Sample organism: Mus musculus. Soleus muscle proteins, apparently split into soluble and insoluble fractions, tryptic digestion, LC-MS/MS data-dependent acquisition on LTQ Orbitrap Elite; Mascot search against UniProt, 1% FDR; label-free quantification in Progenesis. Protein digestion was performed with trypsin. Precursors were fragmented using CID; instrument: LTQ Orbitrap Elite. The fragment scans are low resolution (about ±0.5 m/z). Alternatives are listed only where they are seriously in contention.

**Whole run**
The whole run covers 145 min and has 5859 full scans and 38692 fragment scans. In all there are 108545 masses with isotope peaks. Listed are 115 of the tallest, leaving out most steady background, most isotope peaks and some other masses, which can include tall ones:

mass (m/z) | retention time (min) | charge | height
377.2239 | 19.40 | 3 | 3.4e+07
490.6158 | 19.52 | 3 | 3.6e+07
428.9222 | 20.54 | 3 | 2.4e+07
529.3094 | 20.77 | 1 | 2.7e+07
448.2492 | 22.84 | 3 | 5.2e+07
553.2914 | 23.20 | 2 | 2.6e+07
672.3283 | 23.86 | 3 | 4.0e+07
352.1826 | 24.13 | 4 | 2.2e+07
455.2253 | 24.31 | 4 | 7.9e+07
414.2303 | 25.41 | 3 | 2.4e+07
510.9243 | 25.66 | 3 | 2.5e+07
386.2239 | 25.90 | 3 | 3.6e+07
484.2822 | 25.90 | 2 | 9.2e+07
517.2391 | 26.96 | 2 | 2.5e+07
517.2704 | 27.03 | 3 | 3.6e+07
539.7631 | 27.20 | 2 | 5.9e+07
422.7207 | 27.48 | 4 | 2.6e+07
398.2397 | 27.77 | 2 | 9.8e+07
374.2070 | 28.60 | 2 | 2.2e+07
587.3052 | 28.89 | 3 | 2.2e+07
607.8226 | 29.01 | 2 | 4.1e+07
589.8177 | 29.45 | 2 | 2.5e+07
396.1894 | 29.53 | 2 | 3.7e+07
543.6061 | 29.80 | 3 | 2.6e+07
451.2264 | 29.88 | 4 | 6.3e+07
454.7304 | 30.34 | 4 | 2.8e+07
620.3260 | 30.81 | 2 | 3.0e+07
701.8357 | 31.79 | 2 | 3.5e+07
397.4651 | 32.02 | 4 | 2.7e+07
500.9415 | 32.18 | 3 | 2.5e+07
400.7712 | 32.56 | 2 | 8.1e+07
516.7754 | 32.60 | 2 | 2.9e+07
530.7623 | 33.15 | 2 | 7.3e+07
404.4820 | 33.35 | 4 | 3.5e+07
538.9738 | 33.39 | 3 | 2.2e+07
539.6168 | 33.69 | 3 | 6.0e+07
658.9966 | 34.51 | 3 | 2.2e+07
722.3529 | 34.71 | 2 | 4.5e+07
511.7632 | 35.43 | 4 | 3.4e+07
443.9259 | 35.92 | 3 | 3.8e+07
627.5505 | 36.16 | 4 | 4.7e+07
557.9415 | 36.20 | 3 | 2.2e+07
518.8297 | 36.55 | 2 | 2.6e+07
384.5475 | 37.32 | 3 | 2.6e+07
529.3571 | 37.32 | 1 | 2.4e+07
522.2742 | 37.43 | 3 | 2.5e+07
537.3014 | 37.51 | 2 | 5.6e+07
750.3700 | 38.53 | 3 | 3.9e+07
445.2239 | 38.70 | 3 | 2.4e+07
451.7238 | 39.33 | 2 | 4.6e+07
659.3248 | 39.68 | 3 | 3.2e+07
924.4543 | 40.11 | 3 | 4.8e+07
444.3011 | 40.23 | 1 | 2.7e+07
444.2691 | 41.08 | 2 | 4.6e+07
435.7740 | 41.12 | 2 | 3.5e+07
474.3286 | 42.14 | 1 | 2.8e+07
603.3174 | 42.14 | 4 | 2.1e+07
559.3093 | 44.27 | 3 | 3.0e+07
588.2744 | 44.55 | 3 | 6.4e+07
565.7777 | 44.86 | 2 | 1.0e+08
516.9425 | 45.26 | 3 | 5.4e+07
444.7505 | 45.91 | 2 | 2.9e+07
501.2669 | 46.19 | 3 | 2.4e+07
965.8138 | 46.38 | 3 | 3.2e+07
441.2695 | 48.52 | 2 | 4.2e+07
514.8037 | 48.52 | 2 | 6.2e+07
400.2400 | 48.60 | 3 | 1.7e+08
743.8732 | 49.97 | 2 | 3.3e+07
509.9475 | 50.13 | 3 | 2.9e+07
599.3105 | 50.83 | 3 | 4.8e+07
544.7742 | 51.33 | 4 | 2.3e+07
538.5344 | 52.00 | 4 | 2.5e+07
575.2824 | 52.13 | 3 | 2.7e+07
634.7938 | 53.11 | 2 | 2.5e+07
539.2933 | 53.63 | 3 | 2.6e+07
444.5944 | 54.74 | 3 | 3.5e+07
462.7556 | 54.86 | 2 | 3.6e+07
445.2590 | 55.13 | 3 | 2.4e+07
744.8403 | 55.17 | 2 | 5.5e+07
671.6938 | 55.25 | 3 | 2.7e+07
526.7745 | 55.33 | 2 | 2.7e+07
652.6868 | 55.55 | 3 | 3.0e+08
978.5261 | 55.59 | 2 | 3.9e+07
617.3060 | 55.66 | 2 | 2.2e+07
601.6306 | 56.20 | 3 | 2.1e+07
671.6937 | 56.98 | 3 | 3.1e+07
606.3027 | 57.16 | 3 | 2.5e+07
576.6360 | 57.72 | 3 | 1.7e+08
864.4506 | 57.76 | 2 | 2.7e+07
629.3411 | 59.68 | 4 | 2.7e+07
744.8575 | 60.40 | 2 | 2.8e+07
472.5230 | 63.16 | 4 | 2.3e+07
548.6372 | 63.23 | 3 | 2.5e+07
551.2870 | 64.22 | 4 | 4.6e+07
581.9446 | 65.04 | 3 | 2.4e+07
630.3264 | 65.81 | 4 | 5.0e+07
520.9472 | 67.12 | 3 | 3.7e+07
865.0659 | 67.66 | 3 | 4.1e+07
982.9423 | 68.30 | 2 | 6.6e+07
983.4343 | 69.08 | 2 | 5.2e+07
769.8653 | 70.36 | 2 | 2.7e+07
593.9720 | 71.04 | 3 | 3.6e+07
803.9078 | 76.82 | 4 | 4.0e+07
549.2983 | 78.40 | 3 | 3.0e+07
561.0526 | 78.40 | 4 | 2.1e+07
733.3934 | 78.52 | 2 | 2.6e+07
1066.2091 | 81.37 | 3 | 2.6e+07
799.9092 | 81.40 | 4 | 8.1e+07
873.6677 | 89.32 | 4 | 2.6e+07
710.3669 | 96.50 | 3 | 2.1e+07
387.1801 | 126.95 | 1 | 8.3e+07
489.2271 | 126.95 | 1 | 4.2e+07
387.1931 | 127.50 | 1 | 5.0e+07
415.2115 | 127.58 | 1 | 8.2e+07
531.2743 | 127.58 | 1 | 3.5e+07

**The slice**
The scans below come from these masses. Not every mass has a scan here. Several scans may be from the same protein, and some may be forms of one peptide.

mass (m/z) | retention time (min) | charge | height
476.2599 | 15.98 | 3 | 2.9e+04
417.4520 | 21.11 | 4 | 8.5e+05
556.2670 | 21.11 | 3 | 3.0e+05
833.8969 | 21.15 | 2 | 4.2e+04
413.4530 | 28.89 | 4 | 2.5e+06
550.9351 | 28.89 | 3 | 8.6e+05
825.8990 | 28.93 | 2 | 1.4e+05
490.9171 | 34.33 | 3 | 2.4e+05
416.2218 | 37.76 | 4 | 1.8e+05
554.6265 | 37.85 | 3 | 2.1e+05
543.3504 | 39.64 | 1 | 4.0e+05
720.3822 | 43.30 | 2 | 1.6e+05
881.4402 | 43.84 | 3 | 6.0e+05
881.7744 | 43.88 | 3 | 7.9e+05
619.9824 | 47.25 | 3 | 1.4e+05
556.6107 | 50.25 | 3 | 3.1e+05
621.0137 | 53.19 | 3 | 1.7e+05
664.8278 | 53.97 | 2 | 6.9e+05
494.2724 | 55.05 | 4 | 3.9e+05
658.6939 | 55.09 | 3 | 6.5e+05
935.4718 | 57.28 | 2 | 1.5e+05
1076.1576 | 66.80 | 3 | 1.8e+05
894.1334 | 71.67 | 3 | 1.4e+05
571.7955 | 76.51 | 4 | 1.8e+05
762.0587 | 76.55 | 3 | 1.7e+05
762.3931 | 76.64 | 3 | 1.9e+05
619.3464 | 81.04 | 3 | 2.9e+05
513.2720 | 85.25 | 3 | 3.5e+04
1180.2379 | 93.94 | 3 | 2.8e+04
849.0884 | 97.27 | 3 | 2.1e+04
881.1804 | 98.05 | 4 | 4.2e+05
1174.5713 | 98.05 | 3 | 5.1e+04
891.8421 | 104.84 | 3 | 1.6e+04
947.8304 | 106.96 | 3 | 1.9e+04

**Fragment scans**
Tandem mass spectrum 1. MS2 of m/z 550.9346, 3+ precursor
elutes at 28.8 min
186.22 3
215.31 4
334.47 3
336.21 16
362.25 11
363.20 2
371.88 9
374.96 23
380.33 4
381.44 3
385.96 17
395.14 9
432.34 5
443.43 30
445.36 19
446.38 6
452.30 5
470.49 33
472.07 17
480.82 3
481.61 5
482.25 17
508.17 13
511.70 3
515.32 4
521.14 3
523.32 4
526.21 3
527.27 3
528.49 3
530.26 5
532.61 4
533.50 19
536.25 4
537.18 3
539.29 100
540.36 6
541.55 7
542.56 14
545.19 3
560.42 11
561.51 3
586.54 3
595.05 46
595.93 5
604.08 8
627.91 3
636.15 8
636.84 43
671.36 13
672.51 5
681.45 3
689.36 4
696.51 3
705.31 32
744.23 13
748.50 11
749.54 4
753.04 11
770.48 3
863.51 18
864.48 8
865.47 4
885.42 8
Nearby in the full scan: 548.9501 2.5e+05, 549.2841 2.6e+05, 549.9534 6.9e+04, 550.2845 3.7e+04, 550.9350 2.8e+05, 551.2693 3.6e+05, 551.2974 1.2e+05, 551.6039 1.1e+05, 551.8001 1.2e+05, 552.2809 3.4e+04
Assignment: EIHGHDVDGMDLGKK
Conf.: very high
Interpreted peaks: y4 = 445.36, y5 = 560.42, y7 = 748.50, y7 2+ = 374.96, y8 = 863.51, y8 2+ = 432.34, y9 2+ = 482.25, y10 2+ = 539.29, y13 2+ = 705.31, y13 3+ = 470.49, y14 3+ = 508.17, b3 = 380.33, b6 = 689.36, b7 2+ = 395.14, b8 2+ = 452.30, b9 2+ = 480.82, b11 2+ = 604.08, b14 2+ = 753.04, b3-H2O = 362.25, b6-H2O = 671.36, b7-H2O 2+ = 385.96, b8-H2O = 885.42, b8-H2O 2+ = 443.43, b9-H2O 2+ = 472.07, b11-H2O 2+ = 595.05, b3-H2O 13C = 363.20, y4 13C = 446.38, y5 13C = 561.51, b6-H2O 13C = 672.51, y7 13C = 749.54, y8 13C = 864.48

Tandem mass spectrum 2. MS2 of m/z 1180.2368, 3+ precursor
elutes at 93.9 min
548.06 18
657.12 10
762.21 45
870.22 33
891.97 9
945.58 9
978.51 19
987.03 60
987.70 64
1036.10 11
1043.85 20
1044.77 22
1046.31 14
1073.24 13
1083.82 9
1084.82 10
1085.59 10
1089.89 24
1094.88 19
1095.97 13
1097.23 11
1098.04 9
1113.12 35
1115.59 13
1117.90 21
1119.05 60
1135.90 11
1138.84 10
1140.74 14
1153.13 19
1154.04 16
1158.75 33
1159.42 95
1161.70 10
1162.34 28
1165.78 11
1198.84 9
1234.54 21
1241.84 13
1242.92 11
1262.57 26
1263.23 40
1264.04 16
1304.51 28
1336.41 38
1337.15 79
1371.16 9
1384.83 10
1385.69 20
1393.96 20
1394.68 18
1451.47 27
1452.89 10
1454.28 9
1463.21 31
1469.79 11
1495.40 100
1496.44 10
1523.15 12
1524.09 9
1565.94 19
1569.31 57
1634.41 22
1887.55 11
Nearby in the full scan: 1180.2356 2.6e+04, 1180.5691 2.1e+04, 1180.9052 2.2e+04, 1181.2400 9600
Assignment: ALSMFSDDFGSFM(ox)LPHSEPLAFPARPGGQGN(deam)IK
Conf.: low
Not ruled out: ALSMFSDDFGSFM(ox)LPHSEPLAFPARPGGQ(deam)GNIK, very low; ALSMFSDDFGSFM(ox)LPHSEPLAFPARPGGQGNIK with an M+1 precursor, very low
Interpreted peaks for the first candidate: y17 2+ = 870.22, y19 2+ = 987.70, y21 2+ = 1117.90, y23 2+ = 1234.54, y24 2+ = 1263.23, y25 2+ = 1337.15, y28 2+ = 1495.40, y29 3+ = 1046.31, y30 2+ = 1634.41, y31 3+ = 1119.05, b25 2+ = 1384.83

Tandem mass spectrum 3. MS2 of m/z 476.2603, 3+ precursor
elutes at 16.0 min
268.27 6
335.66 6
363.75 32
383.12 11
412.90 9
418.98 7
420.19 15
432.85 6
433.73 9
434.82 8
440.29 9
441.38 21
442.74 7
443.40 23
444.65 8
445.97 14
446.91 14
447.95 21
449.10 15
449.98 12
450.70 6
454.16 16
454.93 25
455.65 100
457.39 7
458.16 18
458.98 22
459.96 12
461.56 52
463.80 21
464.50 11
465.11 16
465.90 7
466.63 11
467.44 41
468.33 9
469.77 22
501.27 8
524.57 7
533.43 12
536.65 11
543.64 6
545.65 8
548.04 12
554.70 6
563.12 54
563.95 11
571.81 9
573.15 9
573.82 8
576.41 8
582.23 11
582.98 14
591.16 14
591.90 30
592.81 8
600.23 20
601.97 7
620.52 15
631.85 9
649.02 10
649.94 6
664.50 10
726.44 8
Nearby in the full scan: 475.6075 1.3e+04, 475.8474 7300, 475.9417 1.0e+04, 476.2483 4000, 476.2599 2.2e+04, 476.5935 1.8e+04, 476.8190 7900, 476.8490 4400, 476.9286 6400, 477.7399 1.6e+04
Assignment: VK(cam)QTQDHISSVK
Conf.: very low
Not ruled out: VKQTQDH(cam)ISSVK, very low; VKQTQD(cam)HISSVK, very low; (cam)-VKQTQDHISSVK, very low
The doubt is over which residue is modified.
Interpreted peaks for the first candidate: y4 = 420.19, y5 = 533.43, y6 2+ = 335.66, y8 2+ = 457.39, y10 2+ = 571.81, y11 2+ = 664.50, b7 2+ = 447.95, b9 2+ = 548.04

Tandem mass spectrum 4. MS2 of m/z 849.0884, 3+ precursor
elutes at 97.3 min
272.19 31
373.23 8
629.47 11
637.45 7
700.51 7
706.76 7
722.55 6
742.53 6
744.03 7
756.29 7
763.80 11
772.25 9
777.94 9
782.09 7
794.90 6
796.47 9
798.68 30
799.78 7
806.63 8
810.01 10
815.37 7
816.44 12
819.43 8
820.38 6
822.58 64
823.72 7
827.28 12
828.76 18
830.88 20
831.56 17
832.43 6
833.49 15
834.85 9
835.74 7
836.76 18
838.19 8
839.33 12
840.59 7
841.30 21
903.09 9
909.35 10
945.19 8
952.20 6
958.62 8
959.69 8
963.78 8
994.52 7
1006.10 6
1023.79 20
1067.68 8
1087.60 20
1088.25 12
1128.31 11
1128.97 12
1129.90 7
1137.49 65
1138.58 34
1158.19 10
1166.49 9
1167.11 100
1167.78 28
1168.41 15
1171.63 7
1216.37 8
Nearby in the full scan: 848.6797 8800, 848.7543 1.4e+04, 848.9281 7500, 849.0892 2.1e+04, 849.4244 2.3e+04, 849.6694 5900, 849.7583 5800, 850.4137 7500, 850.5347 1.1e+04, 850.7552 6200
Assignment: VLGTEDLYDYIDKYNIELDPR with an M+1 precursor
Conf.: low
Not ruled out: VLGTEDLYDYIDKYN(deam)IELDPR, very low
Deamidation and a 13C precursor both add about 1 Da.
Interpreted peaks for the first candidate: y2 = 272.19, y5 = 629.47, y6 = 742.53, y13 2+ = 827.28, y14 2+ = 909.35, y17 2+ = 1087.60, y19 2+ = 1166.49, b13 2+ = 763.80, b16 2+ = 958.62, b19 2+ = 1137.49, y7-NH3 = 839.33

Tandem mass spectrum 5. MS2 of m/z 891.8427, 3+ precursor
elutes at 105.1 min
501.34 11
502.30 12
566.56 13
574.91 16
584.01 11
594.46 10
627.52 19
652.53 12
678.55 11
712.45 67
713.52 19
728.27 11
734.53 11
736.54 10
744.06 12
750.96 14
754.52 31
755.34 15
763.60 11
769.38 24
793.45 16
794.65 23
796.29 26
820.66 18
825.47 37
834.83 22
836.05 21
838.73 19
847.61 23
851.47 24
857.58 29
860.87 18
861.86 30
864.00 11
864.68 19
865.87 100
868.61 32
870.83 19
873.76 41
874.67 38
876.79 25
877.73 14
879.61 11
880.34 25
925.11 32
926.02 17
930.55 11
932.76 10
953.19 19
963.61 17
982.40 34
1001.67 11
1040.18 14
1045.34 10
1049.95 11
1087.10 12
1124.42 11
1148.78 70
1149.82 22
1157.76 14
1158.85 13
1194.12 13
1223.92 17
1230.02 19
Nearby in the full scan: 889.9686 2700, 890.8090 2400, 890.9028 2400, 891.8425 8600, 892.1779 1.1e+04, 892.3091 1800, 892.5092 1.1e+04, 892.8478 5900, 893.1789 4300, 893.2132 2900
Assignment: unidentified

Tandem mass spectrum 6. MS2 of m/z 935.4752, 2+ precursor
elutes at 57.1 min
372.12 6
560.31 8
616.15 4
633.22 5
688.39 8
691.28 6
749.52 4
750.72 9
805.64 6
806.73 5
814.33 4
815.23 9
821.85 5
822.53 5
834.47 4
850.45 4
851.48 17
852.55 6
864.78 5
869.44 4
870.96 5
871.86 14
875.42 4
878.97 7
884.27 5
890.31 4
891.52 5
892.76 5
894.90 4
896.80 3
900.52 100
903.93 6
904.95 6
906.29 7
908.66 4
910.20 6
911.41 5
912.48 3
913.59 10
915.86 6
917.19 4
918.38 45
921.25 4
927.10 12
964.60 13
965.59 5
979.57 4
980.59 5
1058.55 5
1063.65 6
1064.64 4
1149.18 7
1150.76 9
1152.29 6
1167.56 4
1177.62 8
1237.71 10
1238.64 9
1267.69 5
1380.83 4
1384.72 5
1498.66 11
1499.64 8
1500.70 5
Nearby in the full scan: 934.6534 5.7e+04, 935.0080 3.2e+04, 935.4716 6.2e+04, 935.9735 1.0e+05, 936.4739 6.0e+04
Assignment: NQENFSSVLYKENLGK
Conf.: very high
Interpreted peaks: y5 = 560.31, y6 = 688.39, y7 = 851.48, y8 = 964.60, y9 = 1063.65, y10 = 1150.76, y11 = 1237.71, y12 = 1384.72, y13 = 1498.66, b3 = 372.12, b5 = 633.22, b8 = 906.29, y7-NH3 = 834.47, b5-NH3 = 616.15, y7 13C = 852.55, y8 13C = 965.59, y9 13C = 1064.64, y11 13C = 1238.64, y13 13C = 1499.64

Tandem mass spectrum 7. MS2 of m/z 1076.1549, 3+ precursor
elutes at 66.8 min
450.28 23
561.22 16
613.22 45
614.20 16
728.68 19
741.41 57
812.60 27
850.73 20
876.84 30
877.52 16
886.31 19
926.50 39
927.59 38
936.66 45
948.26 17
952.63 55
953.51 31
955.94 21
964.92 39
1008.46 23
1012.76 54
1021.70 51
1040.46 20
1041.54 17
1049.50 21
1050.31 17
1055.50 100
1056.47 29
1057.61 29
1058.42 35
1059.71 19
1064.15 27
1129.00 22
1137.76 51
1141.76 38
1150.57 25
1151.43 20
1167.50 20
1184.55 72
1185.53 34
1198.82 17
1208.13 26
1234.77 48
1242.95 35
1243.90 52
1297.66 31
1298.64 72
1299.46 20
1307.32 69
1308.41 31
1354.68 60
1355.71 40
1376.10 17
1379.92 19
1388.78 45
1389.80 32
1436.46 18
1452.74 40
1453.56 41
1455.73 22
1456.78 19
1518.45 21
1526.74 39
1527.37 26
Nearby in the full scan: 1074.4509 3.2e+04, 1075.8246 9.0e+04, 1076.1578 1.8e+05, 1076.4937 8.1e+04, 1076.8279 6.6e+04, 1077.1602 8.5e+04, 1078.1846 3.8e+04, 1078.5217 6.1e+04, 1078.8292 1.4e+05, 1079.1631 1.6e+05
Assignment: C(cam)NTTPHQIPQEEYTATGLEENAQYQFR with an M+1 precursor
Conf.: moderate
Not ruled out: C(cam)N(deam)TTPHQIPQEEYTATGLEENAQYQFR, very low
Interpreted peaks for the first candidate: y3 = 450.28, y4 = 613.22, y5 = 741.41, y7 = 926.50, y8 = 1055.50, y9 = 1184.55, y10 = 1297.66, y11 = 1354.68, y12 = 1455.73, y13 = 1526.74, y19 2+ = 1137.76, b9 = 1049.50, b14 2+ = 850.73, b15 2+ = 886.31, b16 2+ = 936.66, b17 2+ = 964.92, b18 2+ = 1021.70, b20 2+ = 1150.57, b22 2+ = 1242.95, b23 2+ = 1307.32, b24 2+ = 1388.78, b25 2+ = 1452.74, y9-NH3 = 1167.50, b17-H2O 2+ = 955.94, y19-NH3 2+ or y19-H2O 2+ = 1129.00, y4 13C = 614.20, b9 13C = 1050.31, y8 13C = 1056.47, y9 13C = 1185.53, y11 13C = 1355.71, y12 13C = 1456.78

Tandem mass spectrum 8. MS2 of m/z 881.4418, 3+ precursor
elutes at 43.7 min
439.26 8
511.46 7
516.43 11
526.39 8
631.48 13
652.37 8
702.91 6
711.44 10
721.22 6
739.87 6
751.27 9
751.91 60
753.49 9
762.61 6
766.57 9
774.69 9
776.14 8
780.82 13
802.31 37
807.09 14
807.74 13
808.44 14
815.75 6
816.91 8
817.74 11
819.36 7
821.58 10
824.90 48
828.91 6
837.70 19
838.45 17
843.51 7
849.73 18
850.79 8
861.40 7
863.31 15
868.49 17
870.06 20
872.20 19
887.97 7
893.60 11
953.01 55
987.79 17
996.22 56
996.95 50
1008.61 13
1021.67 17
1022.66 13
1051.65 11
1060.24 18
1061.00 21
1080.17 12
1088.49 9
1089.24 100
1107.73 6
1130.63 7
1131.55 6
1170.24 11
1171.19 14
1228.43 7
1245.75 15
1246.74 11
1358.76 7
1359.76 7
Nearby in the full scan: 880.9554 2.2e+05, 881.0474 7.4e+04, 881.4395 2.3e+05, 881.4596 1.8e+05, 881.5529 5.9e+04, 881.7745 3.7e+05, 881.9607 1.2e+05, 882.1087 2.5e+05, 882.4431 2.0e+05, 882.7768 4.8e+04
Assignment: TSDYGQSETATPALAQPQPAKPVER
Conf.: high
Interpreted peaks: y9 = 1021.67, y9 2+ = 511.46, y14 2+ = 751.91, y16 2+ = 837.70, y17 2+ = 887.97, y18 2+ = 953.01, y19 2+ = 996.22, y20 2+ = 1060.24, y21 2+ = 1088.49, b6 = 652.37, b8 = 868.49, b7-H2O = 721.22, y15 2+ or b16-H2O 2+ = 802.31, b23 2+ or y22 2+ = 1170.24, y9 13C = 1022.66

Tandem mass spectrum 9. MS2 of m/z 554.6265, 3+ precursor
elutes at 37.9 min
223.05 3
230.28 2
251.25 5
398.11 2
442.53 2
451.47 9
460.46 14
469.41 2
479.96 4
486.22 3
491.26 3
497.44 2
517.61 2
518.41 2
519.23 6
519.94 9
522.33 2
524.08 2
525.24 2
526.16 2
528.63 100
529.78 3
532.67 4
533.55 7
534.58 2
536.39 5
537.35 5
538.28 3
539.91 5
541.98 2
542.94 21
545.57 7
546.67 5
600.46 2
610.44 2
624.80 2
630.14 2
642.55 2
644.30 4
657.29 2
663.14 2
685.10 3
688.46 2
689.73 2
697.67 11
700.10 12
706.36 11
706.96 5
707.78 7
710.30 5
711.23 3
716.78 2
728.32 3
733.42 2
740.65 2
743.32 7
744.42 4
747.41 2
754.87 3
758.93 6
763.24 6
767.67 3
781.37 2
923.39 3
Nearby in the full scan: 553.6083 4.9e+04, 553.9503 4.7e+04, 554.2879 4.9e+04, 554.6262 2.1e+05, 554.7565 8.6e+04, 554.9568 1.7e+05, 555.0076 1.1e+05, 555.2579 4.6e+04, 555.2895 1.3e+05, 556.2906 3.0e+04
Assignment: HLYTIDWNKDKTK
Conf.: very high
Interpreted peaks: y4 = 491.26, y6 = 733.42, y7 2+ = 460.46, y11 2+ = 706.36, b2 = 251.25, b6 = 743.32, y7-H2O 2+ = 451.47, y11-H2O 2+ or y11-NH3 2+ = 697.67, b6 13C = 744.42

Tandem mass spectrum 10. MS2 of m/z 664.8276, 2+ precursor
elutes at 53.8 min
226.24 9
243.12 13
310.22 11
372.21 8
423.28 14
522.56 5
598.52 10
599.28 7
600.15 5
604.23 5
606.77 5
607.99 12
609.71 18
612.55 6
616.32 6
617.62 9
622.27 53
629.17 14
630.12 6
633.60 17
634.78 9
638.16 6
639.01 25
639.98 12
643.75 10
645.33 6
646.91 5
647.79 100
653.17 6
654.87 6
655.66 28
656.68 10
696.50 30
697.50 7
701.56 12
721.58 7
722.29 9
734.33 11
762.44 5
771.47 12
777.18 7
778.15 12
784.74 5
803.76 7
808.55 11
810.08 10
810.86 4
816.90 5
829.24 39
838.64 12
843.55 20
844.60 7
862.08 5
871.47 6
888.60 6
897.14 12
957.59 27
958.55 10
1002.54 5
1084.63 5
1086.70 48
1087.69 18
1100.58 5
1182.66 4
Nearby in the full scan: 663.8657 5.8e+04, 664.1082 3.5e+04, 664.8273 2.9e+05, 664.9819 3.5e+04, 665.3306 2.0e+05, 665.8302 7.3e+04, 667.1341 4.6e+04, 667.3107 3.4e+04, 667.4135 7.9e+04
Against scan 6, the neutral mass is about 541.30 Da lighter. Shared peaks include that scan's b3. Shifted by that mass: scan 6's y7 to 310.22 (y2 here), y8 to 423.28 (y3 here), y9 to 522.56 (y4 here), y11 to 696.50 (y6 here), y12 to 843.55 (y7 here).
Assignment: NQENFSSVLYK
Conf.: very high
Interpreted peaks: y2 = 310.22, y3 = 423.28, y4 = 522.56, y6 = 696.50, y7 = 843.55, y8 = 957.59, y9 = 1086.70, y10 2+ = 607.99, b2 = 243.12, b3 = 372.21, b10 = 1182.66, b2-NH3 = 226.24, b5-NH3 = 616.32, b8-H2O = 888.60, b9-NH3 = 1002.54, y6 13C = 697.50, y7 13C = 844.60, y8 13C = 958.55, y9 13C = 1087.69

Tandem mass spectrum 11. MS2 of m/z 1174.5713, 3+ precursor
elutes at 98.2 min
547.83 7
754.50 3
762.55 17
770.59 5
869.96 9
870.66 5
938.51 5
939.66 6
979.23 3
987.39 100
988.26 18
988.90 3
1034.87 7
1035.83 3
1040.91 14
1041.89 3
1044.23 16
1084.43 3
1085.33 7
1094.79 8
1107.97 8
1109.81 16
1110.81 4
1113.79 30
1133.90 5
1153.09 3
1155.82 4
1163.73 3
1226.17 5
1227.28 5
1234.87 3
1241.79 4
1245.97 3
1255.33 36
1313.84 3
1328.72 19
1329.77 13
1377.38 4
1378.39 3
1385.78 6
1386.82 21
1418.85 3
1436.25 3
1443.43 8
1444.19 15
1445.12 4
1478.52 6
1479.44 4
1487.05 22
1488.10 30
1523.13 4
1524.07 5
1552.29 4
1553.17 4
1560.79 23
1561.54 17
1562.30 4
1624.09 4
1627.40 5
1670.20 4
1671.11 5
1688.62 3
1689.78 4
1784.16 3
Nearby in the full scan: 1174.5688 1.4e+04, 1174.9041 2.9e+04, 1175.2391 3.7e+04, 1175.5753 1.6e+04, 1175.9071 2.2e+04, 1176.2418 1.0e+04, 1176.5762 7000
Assignment: ALSMFSDDFGSFMLPHSEPLAFPARPGGQGNIK
Conf.: high
Interpreted peaks: y8 = 770.59, y11 = 1094.79, y11 2+ = 547.83, y12 = 1241.79, y17 2+ = 869.96, y18 2+ = 938.51, y19 2+ = 987.39, y23 2+ = 1226.17, y26 2+ = 1385.78, y27 2+ = 1443.43, y28 2+ = 1487.05

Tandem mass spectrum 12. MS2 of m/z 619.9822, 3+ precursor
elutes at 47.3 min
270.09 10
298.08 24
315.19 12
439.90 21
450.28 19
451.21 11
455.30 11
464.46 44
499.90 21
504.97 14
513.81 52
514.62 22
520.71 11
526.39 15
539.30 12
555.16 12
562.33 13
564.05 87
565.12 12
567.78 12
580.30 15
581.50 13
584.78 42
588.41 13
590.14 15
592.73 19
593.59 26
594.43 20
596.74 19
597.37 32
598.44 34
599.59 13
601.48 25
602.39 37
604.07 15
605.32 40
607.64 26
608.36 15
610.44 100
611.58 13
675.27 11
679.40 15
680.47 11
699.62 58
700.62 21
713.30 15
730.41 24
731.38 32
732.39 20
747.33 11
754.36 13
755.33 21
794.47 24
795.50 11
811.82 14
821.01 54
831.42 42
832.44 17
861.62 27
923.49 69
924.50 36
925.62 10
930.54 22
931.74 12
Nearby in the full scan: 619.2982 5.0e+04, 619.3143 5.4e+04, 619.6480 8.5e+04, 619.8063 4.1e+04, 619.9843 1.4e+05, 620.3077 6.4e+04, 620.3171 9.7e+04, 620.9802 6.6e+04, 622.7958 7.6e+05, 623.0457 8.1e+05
Assignment: HKGC(cam)FTPVVTDPITER with an M+1 precursor
Conf.: low
Interpreted peaks: y6 = 730.41, y7 = 831.42, y8 = 930.54, y10 2+ = 564.05, b6 = 731.38, b8 2+ = 464.46, b9 2+ = 513.81, b8-H2O 2+ or a4 = 455.30, b6-H2O or y6-NH3 = 713.30, b6 13C = 732.39, y7 13C = 832.44, y8 13C = 931.74

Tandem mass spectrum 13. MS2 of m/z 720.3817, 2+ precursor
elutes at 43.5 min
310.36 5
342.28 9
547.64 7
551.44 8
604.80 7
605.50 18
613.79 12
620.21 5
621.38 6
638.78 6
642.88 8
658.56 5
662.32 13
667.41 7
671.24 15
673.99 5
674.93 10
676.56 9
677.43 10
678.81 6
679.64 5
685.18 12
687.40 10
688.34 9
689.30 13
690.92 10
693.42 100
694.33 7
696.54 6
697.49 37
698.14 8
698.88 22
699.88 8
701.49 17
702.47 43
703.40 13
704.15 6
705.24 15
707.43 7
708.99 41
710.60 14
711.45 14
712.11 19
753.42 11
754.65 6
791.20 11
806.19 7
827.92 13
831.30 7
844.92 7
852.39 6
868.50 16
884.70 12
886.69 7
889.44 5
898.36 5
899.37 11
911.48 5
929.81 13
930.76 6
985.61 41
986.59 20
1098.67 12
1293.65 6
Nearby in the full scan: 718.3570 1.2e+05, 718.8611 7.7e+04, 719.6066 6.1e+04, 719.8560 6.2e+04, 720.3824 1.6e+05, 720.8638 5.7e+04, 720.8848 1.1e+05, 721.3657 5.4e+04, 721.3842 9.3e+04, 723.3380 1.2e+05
Assignment: VNQITMSDKLYK
Conf.: very high
Interpreted peaks: y2 = 310.36, y4 = 551.44, y6 = 753.42, y7 = 884.70, y8 = 985.61, y9 = 1098.67, y11 2+ = 671.24, b3 = 342.28, b6 = 687.40, b8 = 889.44, b11 = 1293.65, precursor-H2O 2+ = 711.45, y8 13C = 986.59

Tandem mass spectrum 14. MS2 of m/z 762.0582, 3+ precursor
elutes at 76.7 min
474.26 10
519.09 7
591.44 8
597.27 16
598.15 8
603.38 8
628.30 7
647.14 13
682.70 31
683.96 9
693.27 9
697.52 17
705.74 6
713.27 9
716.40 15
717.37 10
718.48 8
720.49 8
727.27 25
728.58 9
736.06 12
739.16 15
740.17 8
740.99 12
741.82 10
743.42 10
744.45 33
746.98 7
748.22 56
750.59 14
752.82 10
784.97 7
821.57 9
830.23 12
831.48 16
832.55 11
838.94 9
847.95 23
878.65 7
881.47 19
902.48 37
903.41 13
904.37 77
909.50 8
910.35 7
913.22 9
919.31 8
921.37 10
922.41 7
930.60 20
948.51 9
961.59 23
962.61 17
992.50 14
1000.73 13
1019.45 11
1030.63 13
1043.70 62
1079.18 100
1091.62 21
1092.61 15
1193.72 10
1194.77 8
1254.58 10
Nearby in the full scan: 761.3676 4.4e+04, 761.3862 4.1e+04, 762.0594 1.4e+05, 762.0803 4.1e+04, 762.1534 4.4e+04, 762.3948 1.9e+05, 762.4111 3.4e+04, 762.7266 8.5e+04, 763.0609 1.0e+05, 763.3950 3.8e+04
Assignment: KAYDLQSDAVYKADLEWLR
Conf.: very high
Interpreted peaks: y3 = 474.26, y4 = 603.38, y5 = 716.40, y6 = 831.48, y7 = 902.48, y8 = 1030.63, y9 = 1193.72, y10 2+ = 647.14, y11 2+ = 682.70, y15 2+ = 904.37, y16 2+ = 961.59, b5 = 591.44, b8 = 921.37, b9 = 992.50, b10 = 1091.62, b11 = 1254.58, b11 2+ = 628.30, b14 2+ = 784.97, y9 2+ or y15-H2O 3+ = 597.27, y6 13C = 832.55, b8 13C = 922.41, b10 13C = 1092.61, y9 13C = 1194.77

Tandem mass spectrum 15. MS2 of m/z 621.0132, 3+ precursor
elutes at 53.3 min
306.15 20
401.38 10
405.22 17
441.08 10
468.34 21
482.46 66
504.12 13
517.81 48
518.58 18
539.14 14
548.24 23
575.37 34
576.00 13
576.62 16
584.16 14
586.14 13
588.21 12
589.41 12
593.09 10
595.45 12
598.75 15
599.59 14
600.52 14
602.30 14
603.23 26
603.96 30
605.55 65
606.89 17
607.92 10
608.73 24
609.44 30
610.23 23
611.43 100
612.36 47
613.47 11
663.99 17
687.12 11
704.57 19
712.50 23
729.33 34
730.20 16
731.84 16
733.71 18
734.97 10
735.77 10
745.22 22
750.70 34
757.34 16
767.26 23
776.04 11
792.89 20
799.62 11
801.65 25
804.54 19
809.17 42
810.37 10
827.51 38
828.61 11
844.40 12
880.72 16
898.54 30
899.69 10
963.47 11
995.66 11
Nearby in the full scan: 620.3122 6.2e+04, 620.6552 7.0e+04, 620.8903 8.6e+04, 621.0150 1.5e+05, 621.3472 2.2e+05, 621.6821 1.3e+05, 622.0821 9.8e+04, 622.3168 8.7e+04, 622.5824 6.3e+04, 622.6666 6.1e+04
Assignment: MKDKYTPVADTPILIR
Conf.: very high
Interpreted peaks: y3 = 401.38, y5 = 611.43, y6 = 712.50, y7 = 827.51, y8 = 898.54, y14 2+ = 801.65, b8 = 963.47, b8 2+ = 482.46, b9 2+ = 517.81, b10 2+ = 575.37, y5 13C = 612.36, y7 13C = 828.61, y8 13C = 899.69

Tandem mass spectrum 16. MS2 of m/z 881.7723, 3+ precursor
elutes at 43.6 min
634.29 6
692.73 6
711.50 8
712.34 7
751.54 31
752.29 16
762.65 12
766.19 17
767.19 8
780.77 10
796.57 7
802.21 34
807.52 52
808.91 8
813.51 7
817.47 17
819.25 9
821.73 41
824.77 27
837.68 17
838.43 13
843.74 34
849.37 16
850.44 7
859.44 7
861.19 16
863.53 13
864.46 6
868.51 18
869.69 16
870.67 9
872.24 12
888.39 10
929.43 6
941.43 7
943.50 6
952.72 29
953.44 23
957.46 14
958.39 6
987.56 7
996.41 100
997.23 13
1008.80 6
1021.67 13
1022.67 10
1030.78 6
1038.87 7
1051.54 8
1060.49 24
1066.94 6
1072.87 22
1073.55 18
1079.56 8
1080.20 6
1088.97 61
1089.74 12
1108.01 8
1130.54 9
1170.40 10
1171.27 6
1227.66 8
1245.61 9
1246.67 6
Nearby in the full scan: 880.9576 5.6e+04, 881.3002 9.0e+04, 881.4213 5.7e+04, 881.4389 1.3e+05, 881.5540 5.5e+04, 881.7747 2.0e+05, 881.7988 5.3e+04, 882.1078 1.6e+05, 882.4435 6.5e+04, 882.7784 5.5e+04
Assignment: TSDYGQSETATPALAQPQPAKPVER with an M+1 precursor
Conf.: low
Not ruled out: TSDYGQSETATPALAQ(deam)PQPAKPVER, very low; TSDYGQSETATPALAQPQ(deam)PAKPVER, very low
Interpreted peaks for the first candidate: y7 = 796.57, y9 = 1021.67, y14 2+ = 751.54, y15 2+ = 802.21, y16 2+ = 837.68, y17 2+ = 888.39, y18 2+ = 952.72, y19 2+ = 996.41, y20 2+ = 1060.49, y21 2+ = 1088.97, y23 2+ = 1227.66, b8 = 868.51, b6-H2O = 634.29, y22 2+ or b23 2+ = 1170.40, y9 13C = 1022.67

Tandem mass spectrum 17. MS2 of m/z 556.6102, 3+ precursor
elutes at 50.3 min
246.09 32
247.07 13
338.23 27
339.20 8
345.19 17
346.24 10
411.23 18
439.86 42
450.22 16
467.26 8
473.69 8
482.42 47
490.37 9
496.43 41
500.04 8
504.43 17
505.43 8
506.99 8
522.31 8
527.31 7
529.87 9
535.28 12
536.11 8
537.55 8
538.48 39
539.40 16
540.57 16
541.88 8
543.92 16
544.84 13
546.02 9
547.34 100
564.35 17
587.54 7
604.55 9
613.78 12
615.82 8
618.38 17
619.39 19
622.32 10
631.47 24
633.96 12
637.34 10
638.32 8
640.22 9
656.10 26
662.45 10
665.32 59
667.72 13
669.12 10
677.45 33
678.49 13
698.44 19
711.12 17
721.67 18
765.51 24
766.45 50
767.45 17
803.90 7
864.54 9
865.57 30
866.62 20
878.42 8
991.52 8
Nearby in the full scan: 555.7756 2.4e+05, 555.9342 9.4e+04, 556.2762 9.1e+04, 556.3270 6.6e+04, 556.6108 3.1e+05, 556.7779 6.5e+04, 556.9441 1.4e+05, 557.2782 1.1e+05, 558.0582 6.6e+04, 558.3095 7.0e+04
Assignment: (pyro)-QASHREEGILSC(cam)IGK
Conf.: high
Interpreted peaks: y5 = 564.35, y6 = 677.45, y11 2+ = 631.47, y12 3+ = 467.26, b7 2+ = 411.23, b8 = 878.42, b8 2+ = 439.86, b9 = 991.52, b9 2+ = 496.43, b11-H2O 2+ = 587.54, y6 13C = 678.49

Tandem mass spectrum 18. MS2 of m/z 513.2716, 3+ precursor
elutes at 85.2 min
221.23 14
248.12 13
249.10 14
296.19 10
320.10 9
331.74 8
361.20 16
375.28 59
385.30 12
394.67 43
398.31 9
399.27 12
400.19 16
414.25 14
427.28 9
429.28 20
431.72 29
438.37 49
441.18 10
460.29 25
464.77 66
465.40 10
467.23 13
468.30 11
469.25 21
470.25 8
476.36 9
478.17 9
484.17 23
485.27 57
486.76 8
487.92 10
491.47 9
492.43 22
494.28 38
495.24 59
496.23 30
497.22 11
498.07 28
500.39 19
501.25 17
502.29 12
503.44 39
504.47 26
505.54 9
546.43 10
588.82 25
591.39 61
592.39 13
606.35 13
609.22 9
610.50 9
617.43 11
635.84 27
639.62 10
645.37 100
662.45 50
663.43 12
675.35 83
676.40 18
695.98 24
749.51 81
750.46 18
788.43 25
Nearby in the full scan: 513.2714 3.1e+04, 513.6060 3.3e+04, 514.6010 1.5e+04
Assignment: TFAPEEISAMVLTK with an M+1 precursor
Conf.: high
Interpreted peaks: y2 = 248.12, y3 = 361.20, y4 = 460.29, y5 = 591.39, y6 = 662.45, y7 = 749.51, y7 2+ = 375.28, y8 2+ = 431.72, b2 = 249.10, b6 = 675.35, b7 = 788.43, b7 2+ = 394.67, b8 2+ = 438.37, b11 2+ = 588.82, b13 2+ = 695.98, b4-H2O = 399.27, b9-H2O 2+ = 464.77, y5 13C = 592.39, y6 13C = 663.43, b6 13C = 676.40, y7 13C = 750.46

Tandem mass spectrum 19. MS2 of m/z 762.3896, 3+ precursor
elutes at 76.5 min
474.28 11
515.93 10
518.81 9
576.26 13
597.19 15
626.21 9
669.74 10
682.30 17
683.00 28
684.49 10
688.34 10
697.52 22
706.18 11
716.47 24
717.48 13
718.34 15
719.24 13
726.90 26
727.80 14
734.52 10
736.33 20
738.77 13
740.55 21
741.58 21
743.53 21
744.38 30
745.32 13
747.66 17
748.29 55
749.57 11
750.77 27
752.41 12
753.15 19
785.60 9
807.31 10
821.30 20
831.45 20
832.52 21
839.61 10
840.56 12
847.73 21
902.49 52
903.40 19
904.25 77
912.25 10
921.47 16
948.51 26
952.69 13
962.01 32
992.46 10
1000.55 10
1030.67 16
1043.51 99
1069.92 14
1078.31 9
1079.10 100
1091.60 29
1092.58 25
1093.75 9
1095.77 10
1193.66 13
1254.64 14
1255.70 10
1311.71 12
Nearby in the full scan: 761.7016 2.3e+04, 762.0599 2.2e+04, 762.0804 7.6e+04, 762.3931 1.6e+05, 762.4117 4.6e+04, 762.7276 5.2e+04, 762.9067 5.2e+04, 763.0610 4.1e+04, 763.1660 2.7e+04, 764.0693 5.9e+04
Assignment: KAYDLQ(deam)SDAVYKADLEWLR
Conf.: very low
Interpreted peaks: y3 = 474.28, y5 = 716.47, y6 = 831.45, y7 = 902.49, y8 = 1030.67, y8 2+ = 515.93, y9 = 1193.66, y15 2+ = 904.25, y16 2+ = 962.01, y17 2+ = 1043.51, y18 2+ = 1079.10, b7 = 807.31, b14 2+ = 785.60, y5 13C = 717.48, y7 13C = 903.40

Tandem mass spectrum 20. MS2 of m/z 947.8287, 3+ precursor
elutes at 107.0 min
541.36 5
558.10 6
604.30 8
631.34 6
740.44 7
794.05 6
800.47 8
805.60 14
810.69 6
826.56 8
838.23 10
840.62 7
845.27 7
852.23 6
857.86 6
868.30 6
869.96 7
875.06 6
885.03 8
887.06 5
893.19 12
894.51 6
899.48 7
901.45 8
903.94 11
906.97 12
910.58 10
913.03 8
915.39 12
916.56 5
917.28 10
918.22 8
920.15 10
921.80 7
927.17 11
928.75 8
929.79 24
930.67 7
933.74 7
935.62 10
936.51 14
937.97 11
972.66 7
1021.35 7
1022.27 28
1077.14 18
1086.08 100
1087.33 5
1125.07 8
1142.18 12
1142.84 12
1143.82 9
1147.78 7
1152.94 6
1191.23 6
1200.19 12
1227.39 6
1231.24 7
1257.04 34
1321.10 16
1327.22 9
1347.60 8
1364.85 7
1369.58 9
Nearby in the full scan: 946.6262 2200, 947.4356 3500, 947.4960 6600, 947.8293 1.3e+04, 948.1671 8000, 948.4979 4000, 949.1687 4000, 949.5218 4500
Assignment: LSENNIQ(deam)TIFAVTEEFQPVYKELK
Conf.: very low
Not ruled out: LSENNIQTIFAVTEEFQPVYKELK with an M+1 precursor, very low; LSENNIQTIFAVTEEFQ(deam)PVYKELK, very low
Interpreted peaks for the first candidate: y13 2+ = 805.60, y18 2+ = 1086.08, y19 2+ = 1142.84, y21 2+ = 1257.04, y21 3+ = 838.23, y22 2+ = 1321.10, y23 2+ = 1364.85, b7 = 800.47, b8 = 901.45, b21 2+ = 1227.39, y18-H2O 2+ = 1077.14, b16-H2O 2+ or y23 3+ = 910.58

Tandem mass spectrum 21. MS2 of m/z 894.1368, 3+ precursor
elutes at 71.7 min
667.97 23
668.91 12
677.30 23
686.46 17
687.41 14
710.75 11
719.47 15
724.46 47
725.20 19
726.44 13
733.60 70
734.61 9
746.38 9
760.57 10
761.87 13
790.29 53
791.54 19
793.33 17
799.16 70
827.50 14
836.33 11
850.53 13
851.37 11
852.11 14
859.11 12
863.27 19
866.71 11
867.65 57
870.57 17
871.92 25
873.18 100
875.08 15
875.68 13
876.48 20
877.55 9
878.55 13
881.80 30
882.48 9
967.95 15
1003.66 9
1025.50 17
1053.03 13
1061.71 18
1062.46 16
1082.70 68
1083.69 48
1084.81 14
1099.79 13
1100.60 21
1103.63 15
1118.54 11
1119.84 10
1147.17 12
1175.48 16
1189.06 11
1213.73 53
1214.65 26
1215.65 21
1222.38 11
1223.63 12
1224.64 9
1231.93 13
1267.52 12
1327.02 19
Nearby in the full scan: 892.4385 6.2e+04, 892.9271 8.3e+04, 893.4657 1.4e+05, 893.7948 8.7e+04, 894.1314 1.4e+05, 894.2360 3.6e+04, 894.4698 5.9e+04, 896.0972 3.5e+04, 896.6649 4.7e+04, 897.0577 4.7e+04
Assignment: EAWDKDKTQIHIMPDTPDIILAK with an M+2 precursor
Conf.: low
Not ruled out: EAWDKDKTQ(deam)IHIMPDTPDIILAK with an M+1 precursor, low
Deamidation and a 13C precursor both add about 1 Da.
Interpreted peaks for the first candidate: y8 = 870.57, y10 = 1082.70, y11 = 1213.73, b12 2+ = 733.60, b13 2+ = 799.16, b18 2+ = 1061.71, b12-H2O 2+ = 724.46, y10 13C = 1083.69, y11 13C = 1214.65

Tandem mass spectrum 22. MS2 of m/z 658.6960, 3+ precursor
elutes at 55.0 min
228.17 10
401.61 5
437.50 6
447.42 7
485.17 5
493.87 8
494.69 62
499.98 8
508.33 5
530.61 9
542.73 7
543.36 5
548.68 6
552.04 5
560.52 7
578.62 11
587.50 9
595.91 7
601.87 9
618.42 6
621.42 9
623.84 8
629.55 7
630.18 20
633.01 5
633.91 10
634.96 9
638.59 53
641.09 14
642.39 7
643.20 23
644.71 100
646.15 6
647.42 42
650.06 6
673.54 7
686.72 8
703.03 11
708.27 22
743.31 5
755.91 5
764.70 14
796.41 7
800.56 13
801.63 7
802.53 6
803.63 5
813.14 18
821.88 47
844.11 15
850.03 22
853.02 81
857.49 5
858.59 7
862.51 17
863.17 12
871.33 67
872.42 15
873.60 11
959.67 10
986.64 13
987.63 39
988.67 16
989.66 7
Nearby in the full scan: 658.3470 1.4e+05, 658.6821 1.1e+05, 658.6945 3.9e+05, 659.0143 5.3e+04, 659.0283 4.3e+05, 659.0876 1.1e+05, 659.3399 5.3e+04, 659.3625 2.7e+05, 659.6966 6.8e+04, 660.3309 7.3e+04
Assignment: LRN(deam)WHHGLSAQILNVKS
Conf.: high
Interpreted peaks: y4 = 447.42, y5 = 560.52, y6 = 673.54, y9 = 959.67, y12 2+ = 633.91, y15 2+ = 853.02, b5 = 708.27, b8 2+ = 508.33, b9 2+ = 552.04, b10 2+ = 587.50, b13 2+ = 764.70, b14 2+ = 821.88, b15 2+ = 871.33, y15-H2O 2+ = 844.11

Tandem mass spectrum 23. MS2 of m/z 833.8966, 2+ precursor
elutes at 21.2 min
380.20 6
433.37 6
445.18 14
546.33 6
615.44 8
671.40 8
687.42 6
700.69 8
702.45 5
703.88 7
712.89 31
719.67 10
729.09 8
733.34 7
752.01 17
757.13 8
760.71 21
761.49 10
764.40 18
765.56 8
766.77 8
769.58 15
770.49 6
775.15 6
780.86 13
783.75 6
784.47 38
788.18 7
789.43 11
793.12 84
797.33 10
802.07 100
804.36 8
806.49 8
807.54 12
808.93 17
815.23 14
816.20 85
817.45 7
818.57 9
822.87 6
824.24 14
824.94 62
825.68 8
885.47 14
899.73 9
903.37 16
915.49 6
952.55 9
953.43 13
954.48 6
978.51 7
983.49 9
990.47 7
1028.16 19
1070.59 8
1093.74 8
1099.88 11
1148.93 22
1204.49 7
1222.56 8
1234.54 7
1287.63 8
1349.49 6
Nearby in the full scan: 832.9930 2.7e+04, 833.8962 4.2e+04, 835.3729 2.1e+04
Against scan 1, the neutral mass is about 16.00 Da heavier. The peaks in common include that scan's b3 and y4. Shifted by that mass, divided by the ion's charge: scan 1's y7 to 764.40, y13 2+ to 712.89.
Assignment: EIHGHDVDGM(ox)DLGKK
Conf.: very high
Interpreted peaks: y4 = 445.18, y7 = 764.40, y9 = 978.51, y10 = 1093.74, y12 = 1287.63, y13 2+ = 712.89, y14 2+ = 769.58, b3 = 380.20, b7 = 788.18, b8 = 903.37, b11 = 1222.56, b6-H2O = 671.40, b8-H2O = 885.47, b11-H2O = 1204.49, a5 = 546.33, precursor-H2O 2+ = 824.94, precursor-NH3 2+ = 825.68, y7 13C = 765.56

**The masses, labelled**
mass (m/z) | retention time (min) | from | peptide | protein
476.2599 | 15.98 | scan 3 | VK(cam)QTQDHISSVK (only a guess) | Neb, if the peptide is right
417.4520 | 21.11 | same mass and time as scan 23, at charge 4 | EIHGHDVDGM(ox)DLGKK | Myoz2
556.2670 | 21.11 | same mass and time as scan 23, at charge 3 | EIHGHDVDGM(ox)DLGKK | Myoz2
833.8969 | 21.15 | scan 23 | EIHGHDVDGM(ox)DLGKK | Myoz2
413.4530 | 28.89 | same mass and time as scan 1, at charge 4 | EIHGHDVDGMDLGKK | Myoz2
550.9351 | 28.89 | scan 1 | EIHGHDVDGMDLGKK | Myoz2
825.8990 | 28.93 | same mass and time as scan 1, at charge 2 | EIHGHDVDGMDLGKK | Myoz2
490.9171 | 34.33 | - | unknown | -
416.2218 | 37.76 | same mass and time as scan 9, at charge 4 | HLYTIDWNKDKTK | Neb
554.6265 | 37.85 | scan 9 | HLYTIDWNKDKTK | Neb
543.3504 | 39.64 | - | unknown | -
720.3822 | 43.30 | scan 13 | VNQITMSDKLYK | Neb
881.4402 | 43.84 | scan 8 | TSDYGQSETATPALAQPQPAKPVER | Neb
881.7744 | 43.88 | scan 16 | TSDYGQSETATPALAQPQPAKPVER with an M+1 precursor (uncertain) | Neb, if the peptide is right
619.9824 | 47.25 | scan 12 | HKGC(cam)FTPVVTDPITER with an M+1 precursor (uncertain) | Neb, if the peptide is right
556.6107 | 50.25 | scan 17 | (pyro)-QASHREEGILSC(cam)IGK | Ttn
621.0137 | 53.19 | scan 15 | MKDKYTPVADTPILIR | Neb
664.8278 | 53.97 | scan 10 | NQENFSSVLYK | Neb
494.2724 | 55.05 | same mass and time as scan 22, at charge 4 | LRN(deam)WHHGLSAQILNVKS | Ldb3
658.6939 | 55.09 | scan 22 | LRN(deam)WHHGLSAQILNVKS | Ldb3
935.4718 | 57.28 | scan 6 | NQENFSSVLYKENLGK | Neb
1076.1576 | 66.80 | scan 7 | C(cam)NTTPHQIPQEEYTATGLEENAQYQFR with an M+1 precursor (uncertain) | Ttn, if the peptide is right
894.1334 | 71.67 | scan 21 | EAWDKDKTQIHIMPDTPDIILAK with an M+2 precursor (uncertain) | Neb
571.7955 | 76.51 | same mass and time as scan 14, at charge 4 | KAYDLQSDAVYKADLEWLR | Neb
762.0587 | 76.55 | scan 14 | KAYDLQSDAVYKADLEWLR | Neb
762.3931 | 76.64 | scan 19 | KAYDLQ(deam)SDAVYKADLEWLR (only a guess) | Neb, if the peptide is right
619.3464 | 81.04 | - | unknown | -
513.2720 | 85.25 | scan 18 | TFAPEEISAMVLTK with an M+1 precursor | Hspa5
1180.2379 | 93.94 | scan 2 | ALSMFSDDFGSFM(ox)LPHSEPLAFPARPGGQGN(deam)IK (only a guess) | Hspb7, if the peptide is right
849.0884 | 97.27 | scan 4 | VLGTEDLYDYIDKYNIELDPR with an M+1 precursor (only a guess) | Csnk2a1, if the peptide is right
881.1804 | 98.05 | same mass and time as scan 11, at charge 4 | ALSMFSDDFGSFMLPHSEPLAFPARPGGQGNIK | Hspb7
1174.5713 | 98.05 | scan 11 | ALSMFSDDFGSFMLPHSEPLAFPARPGGQGNIK | Hspb7
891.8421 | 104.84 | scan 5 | unknown | -
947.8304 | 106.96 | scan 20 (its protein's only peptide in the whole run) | LSENNIQ(deam)TIFAVTEEFQPVYKELK (only a guess) | Itgb1, if the peptide is right (rests on one peptide)

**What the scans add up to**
- Scans 6, 8, 9, 10, 13, 14, 15 and 21: 8 peptides of Nebulin (Neb, A0A571BF58). These scans cover residues 39-63, 1769-1780, 2230-2242, 2477-2499, 3855-3873, 5962-5977, 6997-7007 and 7059-7074 of its 7523 residues. Scans 3, 12, 16 and 19 may belong here too.